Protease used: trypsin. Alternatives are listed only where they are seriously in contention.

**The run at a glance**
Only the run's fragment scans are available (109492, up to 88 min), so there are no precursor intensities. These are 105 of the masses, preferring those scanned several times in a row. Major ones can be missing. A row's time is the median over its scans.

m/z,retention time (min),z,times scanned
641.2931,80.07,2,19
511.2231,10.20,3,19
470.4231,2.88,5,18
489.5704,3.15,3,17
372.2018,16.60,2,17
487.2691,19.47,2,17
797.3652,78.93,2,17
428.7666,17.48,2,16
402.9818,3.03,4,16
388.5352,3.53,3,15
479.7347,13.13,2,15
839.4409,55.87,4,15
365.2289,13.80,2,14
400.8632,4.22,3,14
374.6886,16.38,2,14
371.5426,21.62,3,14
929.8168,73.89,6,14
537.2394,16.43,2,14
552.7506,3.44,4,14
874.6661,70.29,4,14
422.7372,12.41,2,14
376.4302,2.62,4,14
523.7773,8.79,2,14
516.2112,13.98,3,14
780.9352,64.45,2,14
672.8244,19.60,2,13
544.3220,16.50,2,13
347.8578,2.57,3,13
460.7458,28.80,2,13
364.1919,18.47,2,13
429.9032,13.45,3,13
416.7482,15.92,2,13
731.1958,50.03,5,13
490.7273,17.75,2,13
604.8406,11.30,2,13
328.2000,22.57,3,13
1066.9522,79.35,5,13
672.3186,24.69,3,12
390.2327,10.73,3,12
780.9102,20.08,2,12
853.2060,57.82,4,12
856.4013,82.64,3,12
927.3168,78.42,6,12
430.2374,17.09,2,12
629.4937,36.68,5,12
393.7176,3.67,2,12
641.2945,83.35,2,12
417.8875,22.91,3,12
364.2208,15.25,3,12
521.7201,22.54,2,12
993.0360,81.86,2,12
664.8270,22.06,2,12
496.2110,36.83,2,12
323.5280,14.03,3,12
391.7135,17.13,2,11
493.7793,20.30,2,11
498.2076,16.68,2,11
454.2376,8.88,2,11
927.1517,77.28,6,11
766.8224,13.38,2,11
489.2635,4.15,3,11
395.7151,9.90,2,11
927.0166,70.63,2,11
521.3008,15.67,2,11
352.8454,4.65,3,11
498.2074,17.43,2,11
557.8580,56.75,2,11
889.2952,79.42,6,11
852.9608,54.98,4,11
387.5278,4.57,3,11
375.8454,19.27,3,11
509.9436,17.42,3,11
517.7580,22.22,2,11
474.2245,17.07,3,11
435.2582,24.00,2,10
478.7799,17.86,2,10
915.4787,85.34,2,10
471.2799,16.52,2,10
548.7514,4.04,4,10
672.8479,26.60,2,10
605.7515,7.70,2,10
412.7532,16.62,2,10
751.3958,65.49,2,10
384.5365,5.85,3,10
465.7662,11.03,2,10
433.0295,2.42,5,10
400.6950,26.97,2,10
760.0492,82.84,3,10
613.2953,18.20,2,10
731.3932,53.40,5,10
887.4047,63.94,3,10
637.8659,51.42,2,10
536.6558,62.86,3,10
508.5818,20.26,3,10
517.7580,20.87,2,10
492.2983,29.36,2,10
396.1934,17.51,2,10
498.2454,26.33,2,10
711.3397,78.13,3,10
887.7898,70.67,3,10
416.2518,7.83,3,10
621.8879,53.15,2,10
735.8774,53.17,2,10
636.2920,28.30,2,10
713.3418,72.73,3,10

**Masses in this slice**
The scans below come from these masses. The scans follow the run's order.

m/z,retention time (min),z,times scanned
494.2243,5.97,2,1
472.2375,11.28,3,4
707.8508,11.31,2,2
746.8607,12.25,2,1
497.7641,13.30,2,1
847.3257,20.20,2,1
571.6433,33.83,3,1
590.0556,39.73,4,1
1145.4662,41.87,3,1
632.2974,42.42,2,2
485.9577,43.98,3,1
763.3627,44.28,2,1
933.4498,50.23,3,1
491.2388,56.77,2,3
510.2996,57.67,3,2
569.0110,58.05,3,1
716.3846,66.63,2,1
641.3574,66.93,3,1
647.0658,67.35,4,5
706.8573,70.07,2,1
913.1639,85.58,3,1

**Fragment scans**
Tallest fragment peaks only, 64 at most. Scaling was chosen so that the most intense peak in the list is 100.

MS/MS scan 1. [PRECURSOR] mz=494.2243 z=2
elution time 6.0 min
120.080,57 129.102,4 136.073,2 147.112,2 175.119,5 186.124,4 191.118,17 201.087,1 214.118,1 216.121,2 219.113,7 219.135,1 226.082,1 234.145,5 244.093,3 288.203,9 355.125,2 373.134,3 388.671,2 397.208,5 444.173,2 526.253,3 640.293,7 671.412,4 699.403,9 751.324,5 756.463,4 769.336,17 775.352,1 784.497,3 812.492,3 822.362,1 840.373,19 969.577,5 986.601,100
Peak annotations: 147.112 y1 +K, 234.145 y2 +S, 397.208 y3 +Y, 526.253 y4 +E, 640.293 y5 +N, 769.336 y6 +E, 840.373 y7 +A, 219.113 b2 +FA, 129.102 y1-18, 751.324 y6-18, 822.362 y7-18, 191.118 a2, 201.087 int(AE), 226.082 int(EN-18), 244.093 int(EN), 355.125 int(ENE-18), 373.134 int(ENE), 444.173 int(AENE), 120.080 imm. F
Ranked matches:
#1 FAENEYSK 99%

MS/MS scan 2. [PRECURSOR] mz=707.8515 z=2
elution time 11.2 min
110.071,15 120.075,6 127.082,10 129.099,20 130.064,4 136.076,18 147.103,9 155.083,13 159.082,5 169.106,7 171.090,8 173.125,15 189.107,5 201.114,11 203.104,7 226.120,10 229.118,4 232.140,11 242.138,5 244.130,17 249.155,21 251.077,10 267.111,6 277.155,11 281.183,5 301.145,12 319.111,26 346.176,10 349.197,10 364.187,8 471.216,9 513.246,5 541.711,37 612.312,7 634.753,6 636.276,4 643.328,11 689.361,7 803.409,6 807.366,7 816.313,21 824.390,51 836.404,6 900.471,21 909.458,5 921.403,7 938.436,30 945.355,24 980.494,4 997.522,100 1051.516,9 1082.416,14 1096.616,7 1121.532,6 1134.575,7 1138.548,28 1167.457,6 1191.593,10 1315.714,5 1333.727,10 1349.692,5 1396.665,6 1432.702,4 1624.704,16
Peak annotations: 513.246 y4, 612.312 y5 +V, 824.390 y7 +PD, 938.436 y8 +N, 1051.516 y9 +L, 1138.548 y10 +S, 277.155 b2 +IY, 364.187 b3 +S, 244.130 y2-18, 807.366 y7-17, 921.403 y8-17, 1121.532 y10-17, 346.176 b3-18, 110.071 imm. H, 136.076 imm. Y
Ranked matches:
#1 IYSLNPDVNHDK 99%

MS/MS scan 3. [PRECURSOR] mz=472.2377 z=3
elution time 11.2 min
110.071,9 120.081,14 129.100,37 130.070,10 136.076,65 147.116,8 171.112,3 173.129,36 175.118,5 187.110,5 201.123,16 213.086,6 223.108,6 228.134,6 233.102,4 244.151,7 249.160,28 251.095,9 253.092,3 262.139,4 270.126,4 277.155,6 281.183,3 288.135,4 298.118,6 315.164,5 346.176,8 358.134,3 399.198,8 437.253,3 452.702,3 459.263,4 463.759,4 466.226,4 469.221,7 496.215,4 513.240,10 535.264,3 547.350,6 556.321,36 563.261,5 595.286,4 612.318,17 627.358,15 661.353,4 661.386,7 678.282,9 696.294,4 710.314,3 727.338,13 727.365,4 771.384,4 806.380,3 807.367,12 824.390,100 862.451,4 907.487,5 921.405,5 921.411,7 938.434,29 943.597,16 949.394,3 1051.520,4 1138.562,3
The same neutral mass as scan 2, in a different charge state and at about the same time. The peaks in common include scan 2's b2, y4, y5, y7, y8, y9 and y10.
Peak annotations: 147.116 y1 +K, 262.139 y2 +D, 399.198 y3 +H, 513.240 y4 +N, 612.318 y5 +V, 727.338 y6 +D, 824.390 y7 +P, 938.434 y8 +N, 1051.520 y9 +L, 1138.562 y10 +S, 277.155 b2 +IY, 496.215 y4-17, 595.286 y5-17, 710.314 y6-17, 806.380 y7-18, 807.367 y7-17, 921.405 y8-17, 346.176 b3-18, 459.263 b4-18, 249.160 a2, 466.226 prec-18^3, 173.129 int(SL-28), 201.123 int(SL), 213.086 int(PD), 228.134 int(LN), 253.092 int(HD), 563.261 int(PDVNH), 678.282 int(PDVNHD), 110.071 imm. H, 136.076 imm. Y
Ranked matches:
#1 IYSLNPDVNHDK 99%

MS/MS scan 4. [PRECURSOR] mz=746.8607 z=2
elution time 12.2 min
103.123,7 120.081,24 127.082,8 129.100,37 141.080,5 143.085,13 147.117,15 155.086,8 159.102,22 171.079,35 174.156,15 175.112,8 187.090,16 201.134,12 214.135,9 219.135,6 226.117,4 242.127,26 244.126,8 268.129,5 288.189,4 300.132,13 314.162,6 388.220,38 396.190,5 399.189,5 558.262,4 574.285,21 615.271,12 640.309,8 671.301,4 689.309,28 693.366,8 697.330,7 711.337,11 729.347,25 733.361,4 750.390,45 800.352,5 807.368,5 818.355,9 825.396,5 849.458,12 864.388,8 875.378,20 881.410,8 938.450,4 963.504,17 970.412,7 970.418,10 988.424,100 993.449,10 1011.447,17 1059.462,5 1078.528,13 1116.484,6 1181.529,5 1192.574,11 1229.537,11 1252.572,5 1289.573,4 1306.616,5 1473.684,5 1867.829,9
Peak annotations: 693.366 y5, 750.390 y6 +G, 849.458 y7 +V, 963.504 y8 +N, 1078.528 y9 +D, 1192.574 y10 +N, 1306.616 y11 +N, 800.352 b8, 733.361 y6-17
Ranked matches:
#1 SVNNDNVGNYQLR 99%

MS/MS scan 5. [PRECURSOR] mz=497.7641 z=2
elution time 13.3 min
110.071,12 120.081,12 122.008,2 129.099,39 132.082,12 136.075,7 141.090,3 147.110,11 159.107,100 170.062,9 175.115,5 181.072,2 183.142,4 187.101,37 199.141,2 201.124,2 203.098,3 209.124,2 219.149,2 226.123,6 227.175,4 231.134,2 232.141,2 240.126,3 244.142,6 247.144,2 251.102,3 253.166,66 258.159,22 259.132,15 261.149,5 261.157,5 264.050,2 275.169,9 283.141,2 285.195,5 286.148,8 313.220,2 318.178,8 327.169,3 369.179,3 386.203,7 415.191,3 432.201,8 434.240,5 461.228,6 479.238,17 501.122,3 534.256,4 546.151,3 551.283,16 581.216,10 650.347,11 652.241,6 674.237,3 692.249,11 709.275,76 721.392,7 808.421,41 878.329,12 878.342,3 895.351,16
Peak annotations: 275.169 y2 +QK, 551.283 y4 +FE, 650.347 y5 +V, 721.392 y6 +A, 808.421 y7 +S, 386.203 y3-18, 534.256 y4-17, 327.169 b4-18, 120.081 imm. F
Ranked matches:
#1 SVSAVFEQK 99%

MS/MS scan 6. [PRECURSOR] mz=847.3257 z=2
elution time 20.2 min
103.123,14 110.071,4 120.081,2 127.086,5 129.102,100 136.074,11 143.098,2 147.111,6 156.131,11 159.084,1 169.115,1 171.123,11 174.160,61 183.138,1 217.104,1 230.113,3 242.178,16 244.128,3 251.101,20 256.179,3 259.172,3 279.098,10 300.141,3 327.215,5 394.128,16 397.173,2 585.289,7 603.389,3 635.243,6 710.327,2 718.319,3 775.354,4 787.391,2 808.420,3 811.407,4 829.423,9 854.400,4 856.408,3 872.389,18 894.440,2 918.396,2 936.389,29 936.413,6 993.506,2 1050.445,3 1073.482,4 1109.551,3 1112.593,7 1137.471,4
Peak annotations: 635.243 y6, 936.389 y9 +PGF, 1050.445 y10 +N, 1137.471 y11 +S, 279.098 b2 +DY, 394.128 b3 +D, 718.319 y7-64, 872.389 y9-64, 251.101 a2, 110.071 imm. H, 120.081 imm. F, 136.074 imm. Y
Ranked matches:
#1 DYDYSNPGFSM(ox)STGH 80%
#2 DYDYSNP(ox)GFSMSTGH 10%
These differ only in where the modification sits.

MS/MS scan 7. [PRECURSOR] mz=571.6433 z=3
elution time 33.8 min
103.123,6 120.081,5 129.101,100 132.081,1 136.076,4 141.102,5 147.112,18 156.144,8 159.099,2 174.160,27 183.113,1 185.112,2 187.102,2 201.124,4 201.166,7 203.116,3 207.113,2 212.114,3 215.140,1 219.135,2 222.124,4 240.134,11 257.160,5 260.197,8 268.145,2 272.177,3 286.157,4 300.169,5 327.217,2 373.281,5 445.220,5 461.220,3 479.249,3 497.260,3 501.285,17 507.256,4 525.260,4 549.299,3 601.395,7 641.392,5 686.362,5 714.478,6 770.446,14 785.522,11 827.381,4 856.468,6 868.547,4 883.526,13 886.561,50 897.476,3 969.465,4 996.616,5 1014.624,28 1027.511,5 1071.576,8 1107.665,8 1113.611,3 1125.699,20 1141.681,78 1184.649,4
Peak annotations: 549.299 y5, 686.362 y6 +H, 1113.611 y11, 1184.649 y12 +A, 300.169 b2 +IW, 856.468 b8, 272.177 a2
Ranked matches:
#1 IWEVATGVAVHSVSTR as its M+1 isotope 75%
#2 none of these 25%

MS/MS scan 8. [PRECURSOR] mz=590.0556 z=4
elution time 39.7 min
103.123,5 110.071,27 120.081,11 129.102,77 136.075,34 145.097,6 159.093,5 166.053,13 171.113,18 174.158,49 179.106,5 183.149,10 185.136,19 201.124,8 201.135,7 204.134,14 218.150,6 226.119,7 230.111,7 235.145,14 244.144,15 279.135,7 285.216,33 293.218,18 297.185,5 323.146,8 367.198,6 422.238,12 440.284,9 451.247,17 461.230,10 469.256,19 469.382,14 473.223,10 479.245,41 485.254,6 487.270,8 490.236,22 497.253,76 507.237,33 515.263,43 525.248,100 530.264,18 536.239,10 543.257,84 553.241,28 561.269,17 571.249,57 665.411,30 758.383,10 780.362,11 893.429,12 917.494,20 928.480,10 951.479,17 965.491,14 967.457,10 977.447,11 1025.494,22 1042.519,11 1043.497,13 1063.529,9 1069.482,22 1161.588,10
Peak annotations: 204.134 y2 +GK, 367.198 y3 +Y, 530.264 y4 +Y, 323.146 y5^2 +D, 758.383 y6 +L, 928.480 y8 +AV, 1043.497 y9 +D, 171.113 b2 +VA, 129.102 y1-18, 1025.494 y9-18, 110.071 imm. H, 136.075 imm. Y
Ranked matches:
#1 VAINNAHTELIHDAVLDYYGK as its M+1 isotope 90%

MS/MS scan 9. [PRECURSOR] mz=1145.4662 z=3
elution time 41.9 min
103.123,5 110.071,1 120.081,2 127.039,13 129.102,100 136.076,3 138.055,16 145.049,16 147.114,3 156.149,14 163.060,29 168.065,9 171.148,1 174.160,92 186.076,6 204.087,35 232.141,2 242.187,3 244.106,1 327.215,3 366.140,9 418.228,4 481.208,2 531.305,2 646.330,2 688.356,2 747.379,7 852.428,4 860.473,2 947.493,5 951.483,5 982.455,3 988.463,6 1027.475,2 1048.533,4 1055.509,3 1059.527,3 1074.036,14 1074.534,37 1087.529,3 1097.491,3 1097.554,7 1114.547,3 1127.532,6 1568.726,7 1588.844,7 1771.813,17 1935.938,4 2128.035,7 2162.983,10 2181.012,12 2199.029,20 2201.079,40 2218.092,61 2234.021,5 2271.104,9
Peak annotations: 232.141 y2 +GR, 418.228 y3 +W, 531.305 y4 +I, 646.330 y5 +D, 747.379 y6 +T, 860.473 y7 +I, 947.493 y8 +S, 1048.533 y9 +T, 138.055 ox HexNAc fragment, 168.065 ox HexNAc-2H2O, 186.076 ox HexNAc-H2O, 204.087 ox HexNAc, 366.140 ox HexHexNAc, 1568.726 Y0, 1771.813 Y1, 136.076 imm. Y
Ranked matches:
#1 DAGYN(HexNAc2Hex9)TSITDIWGR as its M+1 isotope 90%

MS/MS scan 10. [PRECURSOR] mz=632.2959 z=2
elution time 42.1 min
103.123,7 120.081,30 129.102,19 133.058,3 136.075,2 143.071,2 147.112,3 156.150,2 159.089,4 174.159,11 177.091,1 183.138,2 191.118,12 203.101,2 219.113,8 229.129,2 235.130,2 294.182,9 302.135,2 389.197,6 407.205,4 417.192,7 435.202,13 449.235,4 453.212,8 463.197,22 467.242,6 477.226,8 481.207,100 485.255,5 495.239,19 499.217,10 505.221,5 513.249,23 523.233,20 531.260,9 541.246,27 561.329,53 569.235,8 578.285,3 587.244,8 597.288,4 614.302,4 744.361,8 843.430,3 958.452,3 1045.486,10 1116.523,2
Peak annotations: 147.112 y1 +K, 294.182 y2 +F, 597.288 y5 +STN(deam), 744.361 y6 +F, 843.430 y7 +V, 958.452 y8 +D, 1045.486 y9 +S, 1116.523 y10 +A, 219.113 b2 +FA, 129.102 y1-18, 191.118 a2, 120.081 imm. F
Ranked matches:
#1 FASDVFSTN(deam)FK 90%

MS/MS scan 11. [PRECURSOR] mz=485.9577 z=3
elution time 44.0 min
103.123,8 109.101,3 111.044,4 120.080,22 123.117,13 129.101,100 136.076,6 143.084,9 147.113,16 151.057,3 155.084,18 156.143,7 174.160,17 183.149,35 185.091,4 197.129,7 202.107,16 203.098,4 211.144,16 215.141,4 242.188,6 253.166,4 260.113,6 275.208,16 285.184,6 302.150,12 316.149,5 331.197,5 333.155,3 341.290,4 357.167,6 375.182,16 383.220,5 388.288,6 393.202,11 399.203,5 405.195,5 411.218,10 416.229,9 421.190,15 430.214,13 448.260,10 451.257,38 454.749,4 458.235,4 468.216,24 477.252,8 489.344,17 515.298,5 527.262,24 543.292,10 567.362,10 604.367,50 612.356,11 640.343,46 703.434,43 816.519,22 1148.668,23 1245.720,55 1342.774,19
Peak annotations: 147.113 y1 +K, 275.208 y2 +K, 388.288 y3 +L, 489.344 y4 +T, 604.367 y5 +D, 703.434 y6 +V, 816.519 y7 +I, 1148.668 y10 +GFQ, 1245.720 y11 +P, 1342.774 y12 +P, 448.260 y12^3, 211.144 b2 +LP, 640.343 b6, 129.101 y1-18, 183.149 a2, 197.129 int(TL-18), 215.141 int(TL), 242.188 int(LK), 302.150 int(PGF), 316.149 int(VDT), 333.155 int(GFQ), 399.203 int(PPGF), 527.262 int(PPGFQ), 543.292 int(PGFQI), 120.080 imm. F
Ranked matches:
#1 LPPGFQIVDTLKK 99%

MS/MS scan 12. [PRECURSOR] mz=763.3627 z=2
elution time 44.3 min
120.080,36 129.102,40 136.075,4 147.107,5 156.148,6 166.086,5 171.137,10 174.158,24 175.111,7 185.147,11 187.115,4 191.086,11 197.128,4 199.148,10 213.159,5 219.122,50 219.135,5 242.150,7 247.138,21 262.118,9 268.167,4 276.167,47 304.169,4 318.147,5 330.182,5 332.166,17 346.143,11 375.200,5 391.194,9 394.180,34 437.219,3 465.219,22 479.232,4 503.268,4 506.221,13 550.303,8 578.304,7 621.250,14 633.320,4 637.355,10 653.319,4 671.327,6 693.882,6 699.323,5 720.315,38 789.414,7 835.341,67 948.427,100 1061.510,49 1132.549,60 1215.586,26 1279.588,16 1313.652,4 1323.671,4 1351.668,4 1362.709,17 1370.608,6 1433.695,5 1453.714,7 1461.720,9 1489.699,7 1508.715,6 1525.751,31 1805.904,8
Peak annotations: 276.167 y2 +TR, 391.194 y3 +D, 506.221 y4 +D, 621.250 y5 +D, 720.315 y6 +V, 835.341 y7 +D, 948.427 y8 +L, 1061.510 y9 +L, 1132.549 y10 +A, 1279.588 y11 +M(ox), 394.180 b3 +FVM(ox), 465.219 b4 +A, 578.304 b5 +L, 1215.586 y11-64, 330.182 b3-64, 437.219 a4, 550.303 a5, 318.147 int(VM(ox)A), 332.166 int(M(ox)AL), 120.080 imm. F
Ranked matches:
#1 FVM(ox)ALLDVDDDTR 99%

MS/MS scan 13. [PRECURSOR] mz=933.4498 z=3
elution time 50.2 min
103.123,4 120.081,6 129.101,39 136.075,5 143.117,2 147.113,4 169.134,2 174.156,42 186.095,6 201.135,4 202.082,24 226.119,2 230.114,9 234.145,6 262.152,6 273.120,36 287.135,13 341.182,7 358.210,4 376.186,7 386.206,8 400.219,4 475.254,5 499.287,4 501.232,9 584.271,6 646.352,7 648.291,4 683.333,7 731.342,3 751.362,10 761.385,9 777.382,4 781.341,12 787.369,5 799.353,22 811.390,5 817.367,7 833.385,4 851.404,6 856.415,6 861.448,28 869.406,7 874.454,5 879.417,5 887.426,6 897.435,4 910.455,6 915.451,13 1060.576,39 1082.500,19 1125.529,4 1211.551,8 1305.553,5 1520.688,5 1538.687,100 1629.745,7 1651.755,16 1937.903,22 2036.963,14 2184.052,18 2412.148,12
Peak annotations: 147.113 y1 +K, 234.145 y2 +S, 856.415 y7, 1082.500 y9 +PE, 1211.551 y10 +E, 1538.687 y13 +PTE, 1651.755 y14 +I, 1937.903 y17 +TGQ, 2036.963 y18 +V, 2184.052 y19 +F, 2412.148 y21 +DL, 202.082 b2 +SN, 273.120 b3 +A, 386.206 b4 +I, 501.232 b5 +D, 761.385 b7 +LF, 129.101 y1-18, 1520.688 y13-18, 358.210 a4, 287.135 int(TGQ), 376.186 int(DLF), 400.219 int(TGQI), 475.254 int(DLFV), 120.081 imm. F, 136.075 imm. Y
Ranked matches:
#1 SNAIDLFVTGQIPTEEPEKSDYESK as its M+1 isotope 99%

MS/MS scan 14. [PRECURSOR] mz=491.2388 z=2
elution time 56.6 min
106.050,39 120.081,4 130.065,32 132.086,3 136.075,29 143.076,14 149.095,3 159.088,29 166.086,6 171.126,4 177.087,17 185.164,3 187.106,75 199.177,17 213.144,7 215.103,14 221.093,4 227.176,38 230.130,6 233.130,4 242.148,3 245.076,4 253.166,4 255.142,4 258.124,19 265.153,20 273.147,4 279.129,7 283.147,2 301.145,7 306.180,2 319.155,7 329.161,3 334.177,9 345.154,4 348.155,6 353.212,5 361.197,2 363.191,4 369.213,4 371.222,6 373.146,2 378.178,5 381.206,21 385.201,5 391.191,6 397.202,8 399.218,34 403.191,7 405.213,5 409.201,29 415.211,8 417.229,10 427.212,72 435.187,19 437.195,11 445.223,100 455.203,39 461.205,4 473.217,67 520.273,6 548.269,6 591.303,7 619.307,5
Peak annotations: 106.050 y1 +S, 177.087 y2 +A, 215.103 b2 +DV, 435.187 b4 +YG, 548.269 b5 +I, 619.307 b6 +A, 345.154 y3-18, 187.106 a2, 520.273 a5, 242.148 int(GIA), 329.161 int(AWA), 334.177 int(YGI), 405.213 int(YGIA), 136.075 imm. Y
Ranked matches:
#1 DVYGIAWAS 85%
#2 none of these 15%

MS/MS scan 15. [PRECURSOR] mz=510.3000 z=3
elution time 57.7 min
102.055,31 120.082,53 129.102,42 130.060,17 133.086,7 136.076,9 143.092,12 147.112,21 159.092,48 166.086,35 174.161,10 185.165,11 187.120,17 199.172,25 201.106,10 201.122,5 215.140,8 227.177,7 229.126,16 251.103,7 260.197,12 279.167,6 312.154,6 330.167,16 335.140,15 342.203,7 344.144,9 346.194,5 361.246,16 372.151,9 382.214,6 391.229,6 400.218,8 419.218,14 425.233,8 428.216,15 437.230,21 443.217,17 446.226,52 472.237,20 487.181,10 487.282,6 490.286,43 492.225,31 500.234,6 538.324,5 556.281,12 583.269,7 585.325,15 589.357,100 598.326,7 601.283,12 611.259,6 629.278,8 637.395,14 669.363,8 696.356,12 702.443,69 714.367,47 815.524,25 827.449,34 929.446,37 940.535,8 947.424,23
Peak annotations: 147.112 y1 +K, 260.197 y2 +I, 361.246 y3 +T, 490.286 y4 +E, 589.357 y5 +V, 702.443 y6 +L, 815.524 y7 +L, 472.237 b4, 585.325 b5 +L, 714.367 b6 +E, 827.449 b7 +L, 940.535 b8 +L, 129.102 y1-18, 696.356 b6-18, 312.154 int(VET-18), 330.167 int(VET), 342.203 int(LVE), 344.144 int(DDL), 102.055 imm. E
Ranked matches:
#1 LKDDLELLVETIK 99%

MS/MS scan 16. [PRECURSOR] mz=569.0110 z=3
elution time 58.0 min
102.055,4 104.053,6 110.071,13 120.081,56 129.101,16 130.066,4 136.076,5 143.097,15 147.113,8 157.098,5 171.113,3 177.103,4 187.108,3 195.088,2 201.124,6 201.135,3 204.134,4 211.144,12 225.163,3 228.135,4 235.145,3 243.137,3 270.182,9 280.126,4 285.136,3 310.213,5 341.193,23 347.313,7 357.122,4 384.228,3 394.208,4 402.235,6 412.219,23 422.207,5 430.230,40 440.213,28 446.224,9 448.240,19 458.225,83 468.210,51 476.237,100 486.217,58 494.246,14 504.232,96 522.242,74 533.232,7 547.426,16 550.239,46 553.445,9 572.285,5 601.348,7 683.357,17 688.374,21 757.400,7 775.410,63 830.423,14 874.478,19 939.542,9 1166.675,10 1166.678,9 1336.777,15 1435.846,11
Peak annotations: 147.113 y1 +K, 939.542 y9, 1166.675 y12 +GGI, 1336.777 y14 +GI, 1435.846 y15 +V, 157.098 b2 +VG, 270.182 b3 +I, 201.124 y2-17, 129.101 a2, 104.053 imm. M, 110.071 imm. H
Ranked matches:
#1 VGIVGIGGIGHMGILLAK 90%

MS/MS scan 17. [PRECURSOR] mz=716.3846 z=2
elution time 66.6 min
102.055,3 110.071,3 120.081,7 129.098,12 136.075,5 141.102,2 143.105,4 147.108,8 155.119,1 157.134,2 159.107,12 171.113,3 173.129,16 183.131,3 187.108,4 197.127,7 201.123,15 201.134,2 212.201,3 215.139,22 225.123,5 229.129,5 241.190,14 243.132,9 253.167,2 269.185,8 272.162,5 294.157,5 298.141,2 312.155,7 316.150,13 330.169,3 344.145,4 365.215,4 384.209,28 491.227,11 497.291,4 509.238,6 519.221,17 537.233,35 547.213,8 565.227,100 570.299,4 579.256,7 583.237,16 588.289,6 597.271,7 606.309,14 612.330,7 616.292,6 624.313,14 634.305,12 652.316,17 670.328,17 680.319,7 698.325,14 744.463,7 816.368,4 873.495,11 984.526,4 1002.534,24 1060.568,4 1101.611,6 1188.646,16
Peak annotations: 744.463 y6, 873.495 y7 +E, 1002.534 y8 +E, 1101.611 y9 +V, 1188.646 y10 +S, 243.132 b2 +EL, 330.169 b3 +S, 984.526 y8-18, 225.123 b2-18, 312.155 b3-18, 102.055 a1, 215.139 a2
Ranked matches:
#1 ELSVEEIEEIIK as its M+1 isotope 80%
#2 none of these 20%

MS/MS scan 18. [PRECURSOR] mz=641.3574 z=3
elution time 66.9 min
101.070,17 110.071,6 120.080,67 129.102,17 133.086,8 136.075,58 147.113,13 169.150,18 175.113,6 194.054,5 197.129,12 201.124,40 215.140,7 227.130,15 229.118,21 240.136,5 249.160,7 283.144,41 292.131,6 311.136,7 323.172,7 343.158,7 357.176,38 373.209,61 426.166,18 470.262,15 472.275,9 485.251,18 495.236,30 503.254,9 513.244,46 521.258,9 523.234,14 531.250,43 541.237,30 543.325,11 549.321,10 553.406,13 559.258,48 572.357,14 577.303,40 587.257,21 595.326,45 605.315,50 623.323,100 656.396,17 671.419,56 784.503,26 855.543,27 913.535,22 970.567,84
Peak annotations: 147.113 y1 +K, 373.209 y3 +PE, 472.275 y4 +V, 656.396 y6 +LA, 913.535 y9 +GSI, 229.118 b2 +DI, 357.176 b3 +Q, 470.262 b4 +I, 129.102 y1-18, 201.124 a2, 101.070 imm. Q
Ranked matches:
#1 DIQIVGADPVGSILAVPEK as its M+1 isotope 90%

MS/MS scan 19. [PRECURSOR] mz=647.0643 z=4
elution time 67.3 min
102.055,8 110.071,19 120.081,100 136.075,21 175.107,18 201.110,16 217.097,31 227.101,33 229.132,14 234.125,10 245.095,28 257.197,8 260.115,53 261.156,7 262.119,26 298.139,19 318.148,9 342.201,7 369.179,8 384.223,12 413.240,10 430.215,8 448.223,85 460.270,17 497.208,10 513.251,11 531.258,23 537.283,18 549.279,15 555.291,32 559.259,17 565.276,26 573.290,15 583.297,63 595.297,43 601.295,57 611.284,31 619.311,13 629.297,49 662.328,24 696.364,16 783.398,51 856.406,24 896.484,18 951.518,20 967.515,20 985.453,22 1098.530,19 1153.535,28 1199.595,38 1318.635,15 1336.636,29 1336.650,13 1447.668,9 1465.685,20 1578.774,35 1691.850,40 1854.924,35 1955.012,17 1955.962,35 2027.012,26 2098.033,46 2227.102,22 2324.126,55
Peak annotations: 460.270 y3 +WVR, 662.328 y5 +SD, 856.406 y7 +GH, 985.453 y8 +E, 1098.530 y9 +L, 1199.595 y10 +T, 1336.636 y11 +H, 1465.685 y12 +E, 1578.774 y13 +L, 1691.850 y14 +L, 1854.924 y15 +Y, 1955.962 y16 +T, 2027.012 y17 +A, 2098.033 y18 +A, 2227.102 y19 +E, 2324.126 y20 +P, 262.119 b2 +FN, 559.259 b5 +PEA, 1318.635 y11-18, 1447.668 y12-18, 245.095 b2-17, 234.125 a2, 531.258 a5, 227.101 int(PE), 298.139 int(PEA), 369.179 int(PEAA), 102.055 imm. E, 110.071 imm. H, 120.081 imm. F, 136.075 imm. Y
Ranked matches:
#1 FNPEAATYLLEHTLEGHSDWVR 99%

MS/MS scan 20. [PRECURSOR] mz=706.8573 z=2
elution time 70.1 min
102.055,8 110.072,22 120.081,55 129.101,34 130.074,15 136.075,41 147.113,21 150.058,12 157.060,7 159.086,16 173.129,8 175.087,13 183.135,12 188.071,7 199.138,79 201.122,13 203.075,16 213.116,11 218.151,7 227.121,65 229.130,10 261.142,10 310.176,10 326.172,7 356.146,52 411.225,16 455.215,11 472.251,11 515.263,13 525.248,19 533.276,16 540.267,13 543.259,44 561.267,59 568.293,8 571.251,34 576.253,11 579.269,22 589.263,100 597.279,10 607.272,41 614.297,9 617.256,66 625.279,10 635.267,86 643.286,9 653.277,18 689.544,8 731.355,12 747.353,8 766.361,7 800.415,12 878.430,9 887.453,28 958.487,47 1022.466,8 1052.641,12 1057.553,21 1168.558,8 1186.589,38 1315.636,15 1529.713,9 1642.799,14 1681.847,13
Peak annotations: 147.113 y1 +K, 310.176 y2 +Y, 411.225 y3 +T, 540.267 y4 +E, 800.415 y6 +FL, 887.453 y7 +S, 958.487 y8 +A, 1057.553 y9 +V, 1186.589 y10 +E, 1315.636 y11 +E, 356.146 b3 +PEE, 455.215 b4 +V, 129.101 y1-18, 102.055 imm. E, 120.081 imm. F, 136.075 imm. Y
Ranked matches:
#1 PEEVASFLETYK 90%

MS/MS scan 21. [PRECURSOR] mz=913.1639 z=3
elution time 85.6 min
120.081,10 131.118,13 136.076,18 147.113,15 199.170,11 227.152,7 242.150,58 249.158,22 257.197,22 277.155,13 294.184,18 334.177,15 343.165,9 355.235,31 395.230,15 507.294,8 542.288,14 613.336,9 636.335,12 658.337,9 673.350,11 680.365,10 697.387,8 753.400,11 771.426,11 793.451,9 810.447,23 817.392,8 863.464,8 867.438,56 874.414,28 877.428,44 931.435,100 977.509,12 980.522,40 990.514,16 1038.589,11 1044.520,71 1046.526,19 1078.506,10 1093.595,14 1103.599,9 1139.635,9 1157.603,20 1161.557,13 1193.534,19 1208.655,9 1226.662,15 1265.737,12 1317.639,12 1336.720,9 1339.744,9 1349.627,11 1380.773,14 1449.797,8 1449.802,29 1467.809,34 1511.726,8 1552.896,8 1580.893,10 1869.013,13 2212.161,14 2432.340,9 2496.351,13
Peak annotations: 147.113 y1 +K, 294.184 y2 +F, 395.230 y3 +T, 613.336 y5 +AF, 817.392 y7 +GM(ox), 874.414 y8 +G, 931.435 y9 +G, 1044.520 y10 +I, 1157.603 y11 +I, 2496.351 y23, 242.150 b2 +IQ, 355.235 b3 +L, 697.387 b6 +IDN, 1038.589 b9 +LLD, 1265.737 b11 +KV, 1380.773 b12 +D, 1467.809 b13 +S, 1580.893 b14 +L, 277.155 y2-17, 867.438 y9-64, 980.522 y10-64, 2432.340 y23-64, 680.365 b6-17, 793.451 b7-17, 1449.797 b13-18, 1552.896 a14, 120.081 imm. F
Ranked matches:
#1 IQLIDNLLDKVDSLIIGGGM(ox)AFTFK 90%
#2 IQLIDNLLDKVDSIIIGGGM(ox)AFTFK 5%
I/L variants: identical fragment masses.

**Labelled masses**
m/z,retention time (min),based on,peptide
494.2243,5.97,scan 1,FAENEYSK
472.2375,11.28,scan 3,IYSLNPDVNHDK
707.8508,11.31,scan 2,IYSLNPDVNHDK
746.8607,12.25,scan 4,SVNNDNVGNYQLR
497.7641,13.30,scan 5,SVSAVFEQK
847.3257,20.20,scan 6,DYDYSNPGFSM(ox)STGH (site uncertain)
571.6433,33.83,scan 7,IWEVATGVAVHSVSTR as its M+1 isotope (uncertain)
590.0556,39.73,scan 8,VAINNAHTELIHDAVLDYYGK as its M+1 isotope
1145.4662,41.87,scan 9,DAGYN(HexNAc2Hex9)TSITDIWGR as its M+1 isotope
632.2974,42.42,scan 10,FASDVFSTN(deam)FK
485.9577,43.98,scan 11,LPPGFQIVDTLKK
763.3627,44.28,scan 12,FVM(ox)ALLDVDDDTR
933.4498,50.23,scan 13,SNAIDLFVTGQIPTEEPEKSDYESK as its M+1 isotope
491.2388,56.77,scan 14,DVYGIAWAS
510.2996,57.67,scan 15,LKDDLELLVETIK
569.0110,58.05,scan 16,VGIVGIGGIGHMGILLAK
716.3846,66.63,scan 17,ELSVEEIEEIIK as its M+1 isotope (uncertain)
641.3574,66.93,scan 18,DIQIVGADPVGSILAVPEK as its M+1 isotope
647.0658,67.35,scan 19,FNPEAATYLLEHTLEGHSDWVR
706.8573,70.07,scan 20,PEEVASFLETYK
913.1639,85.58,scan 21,IQLIDNLLDKVDSLIIGGGM(ox)AFTFK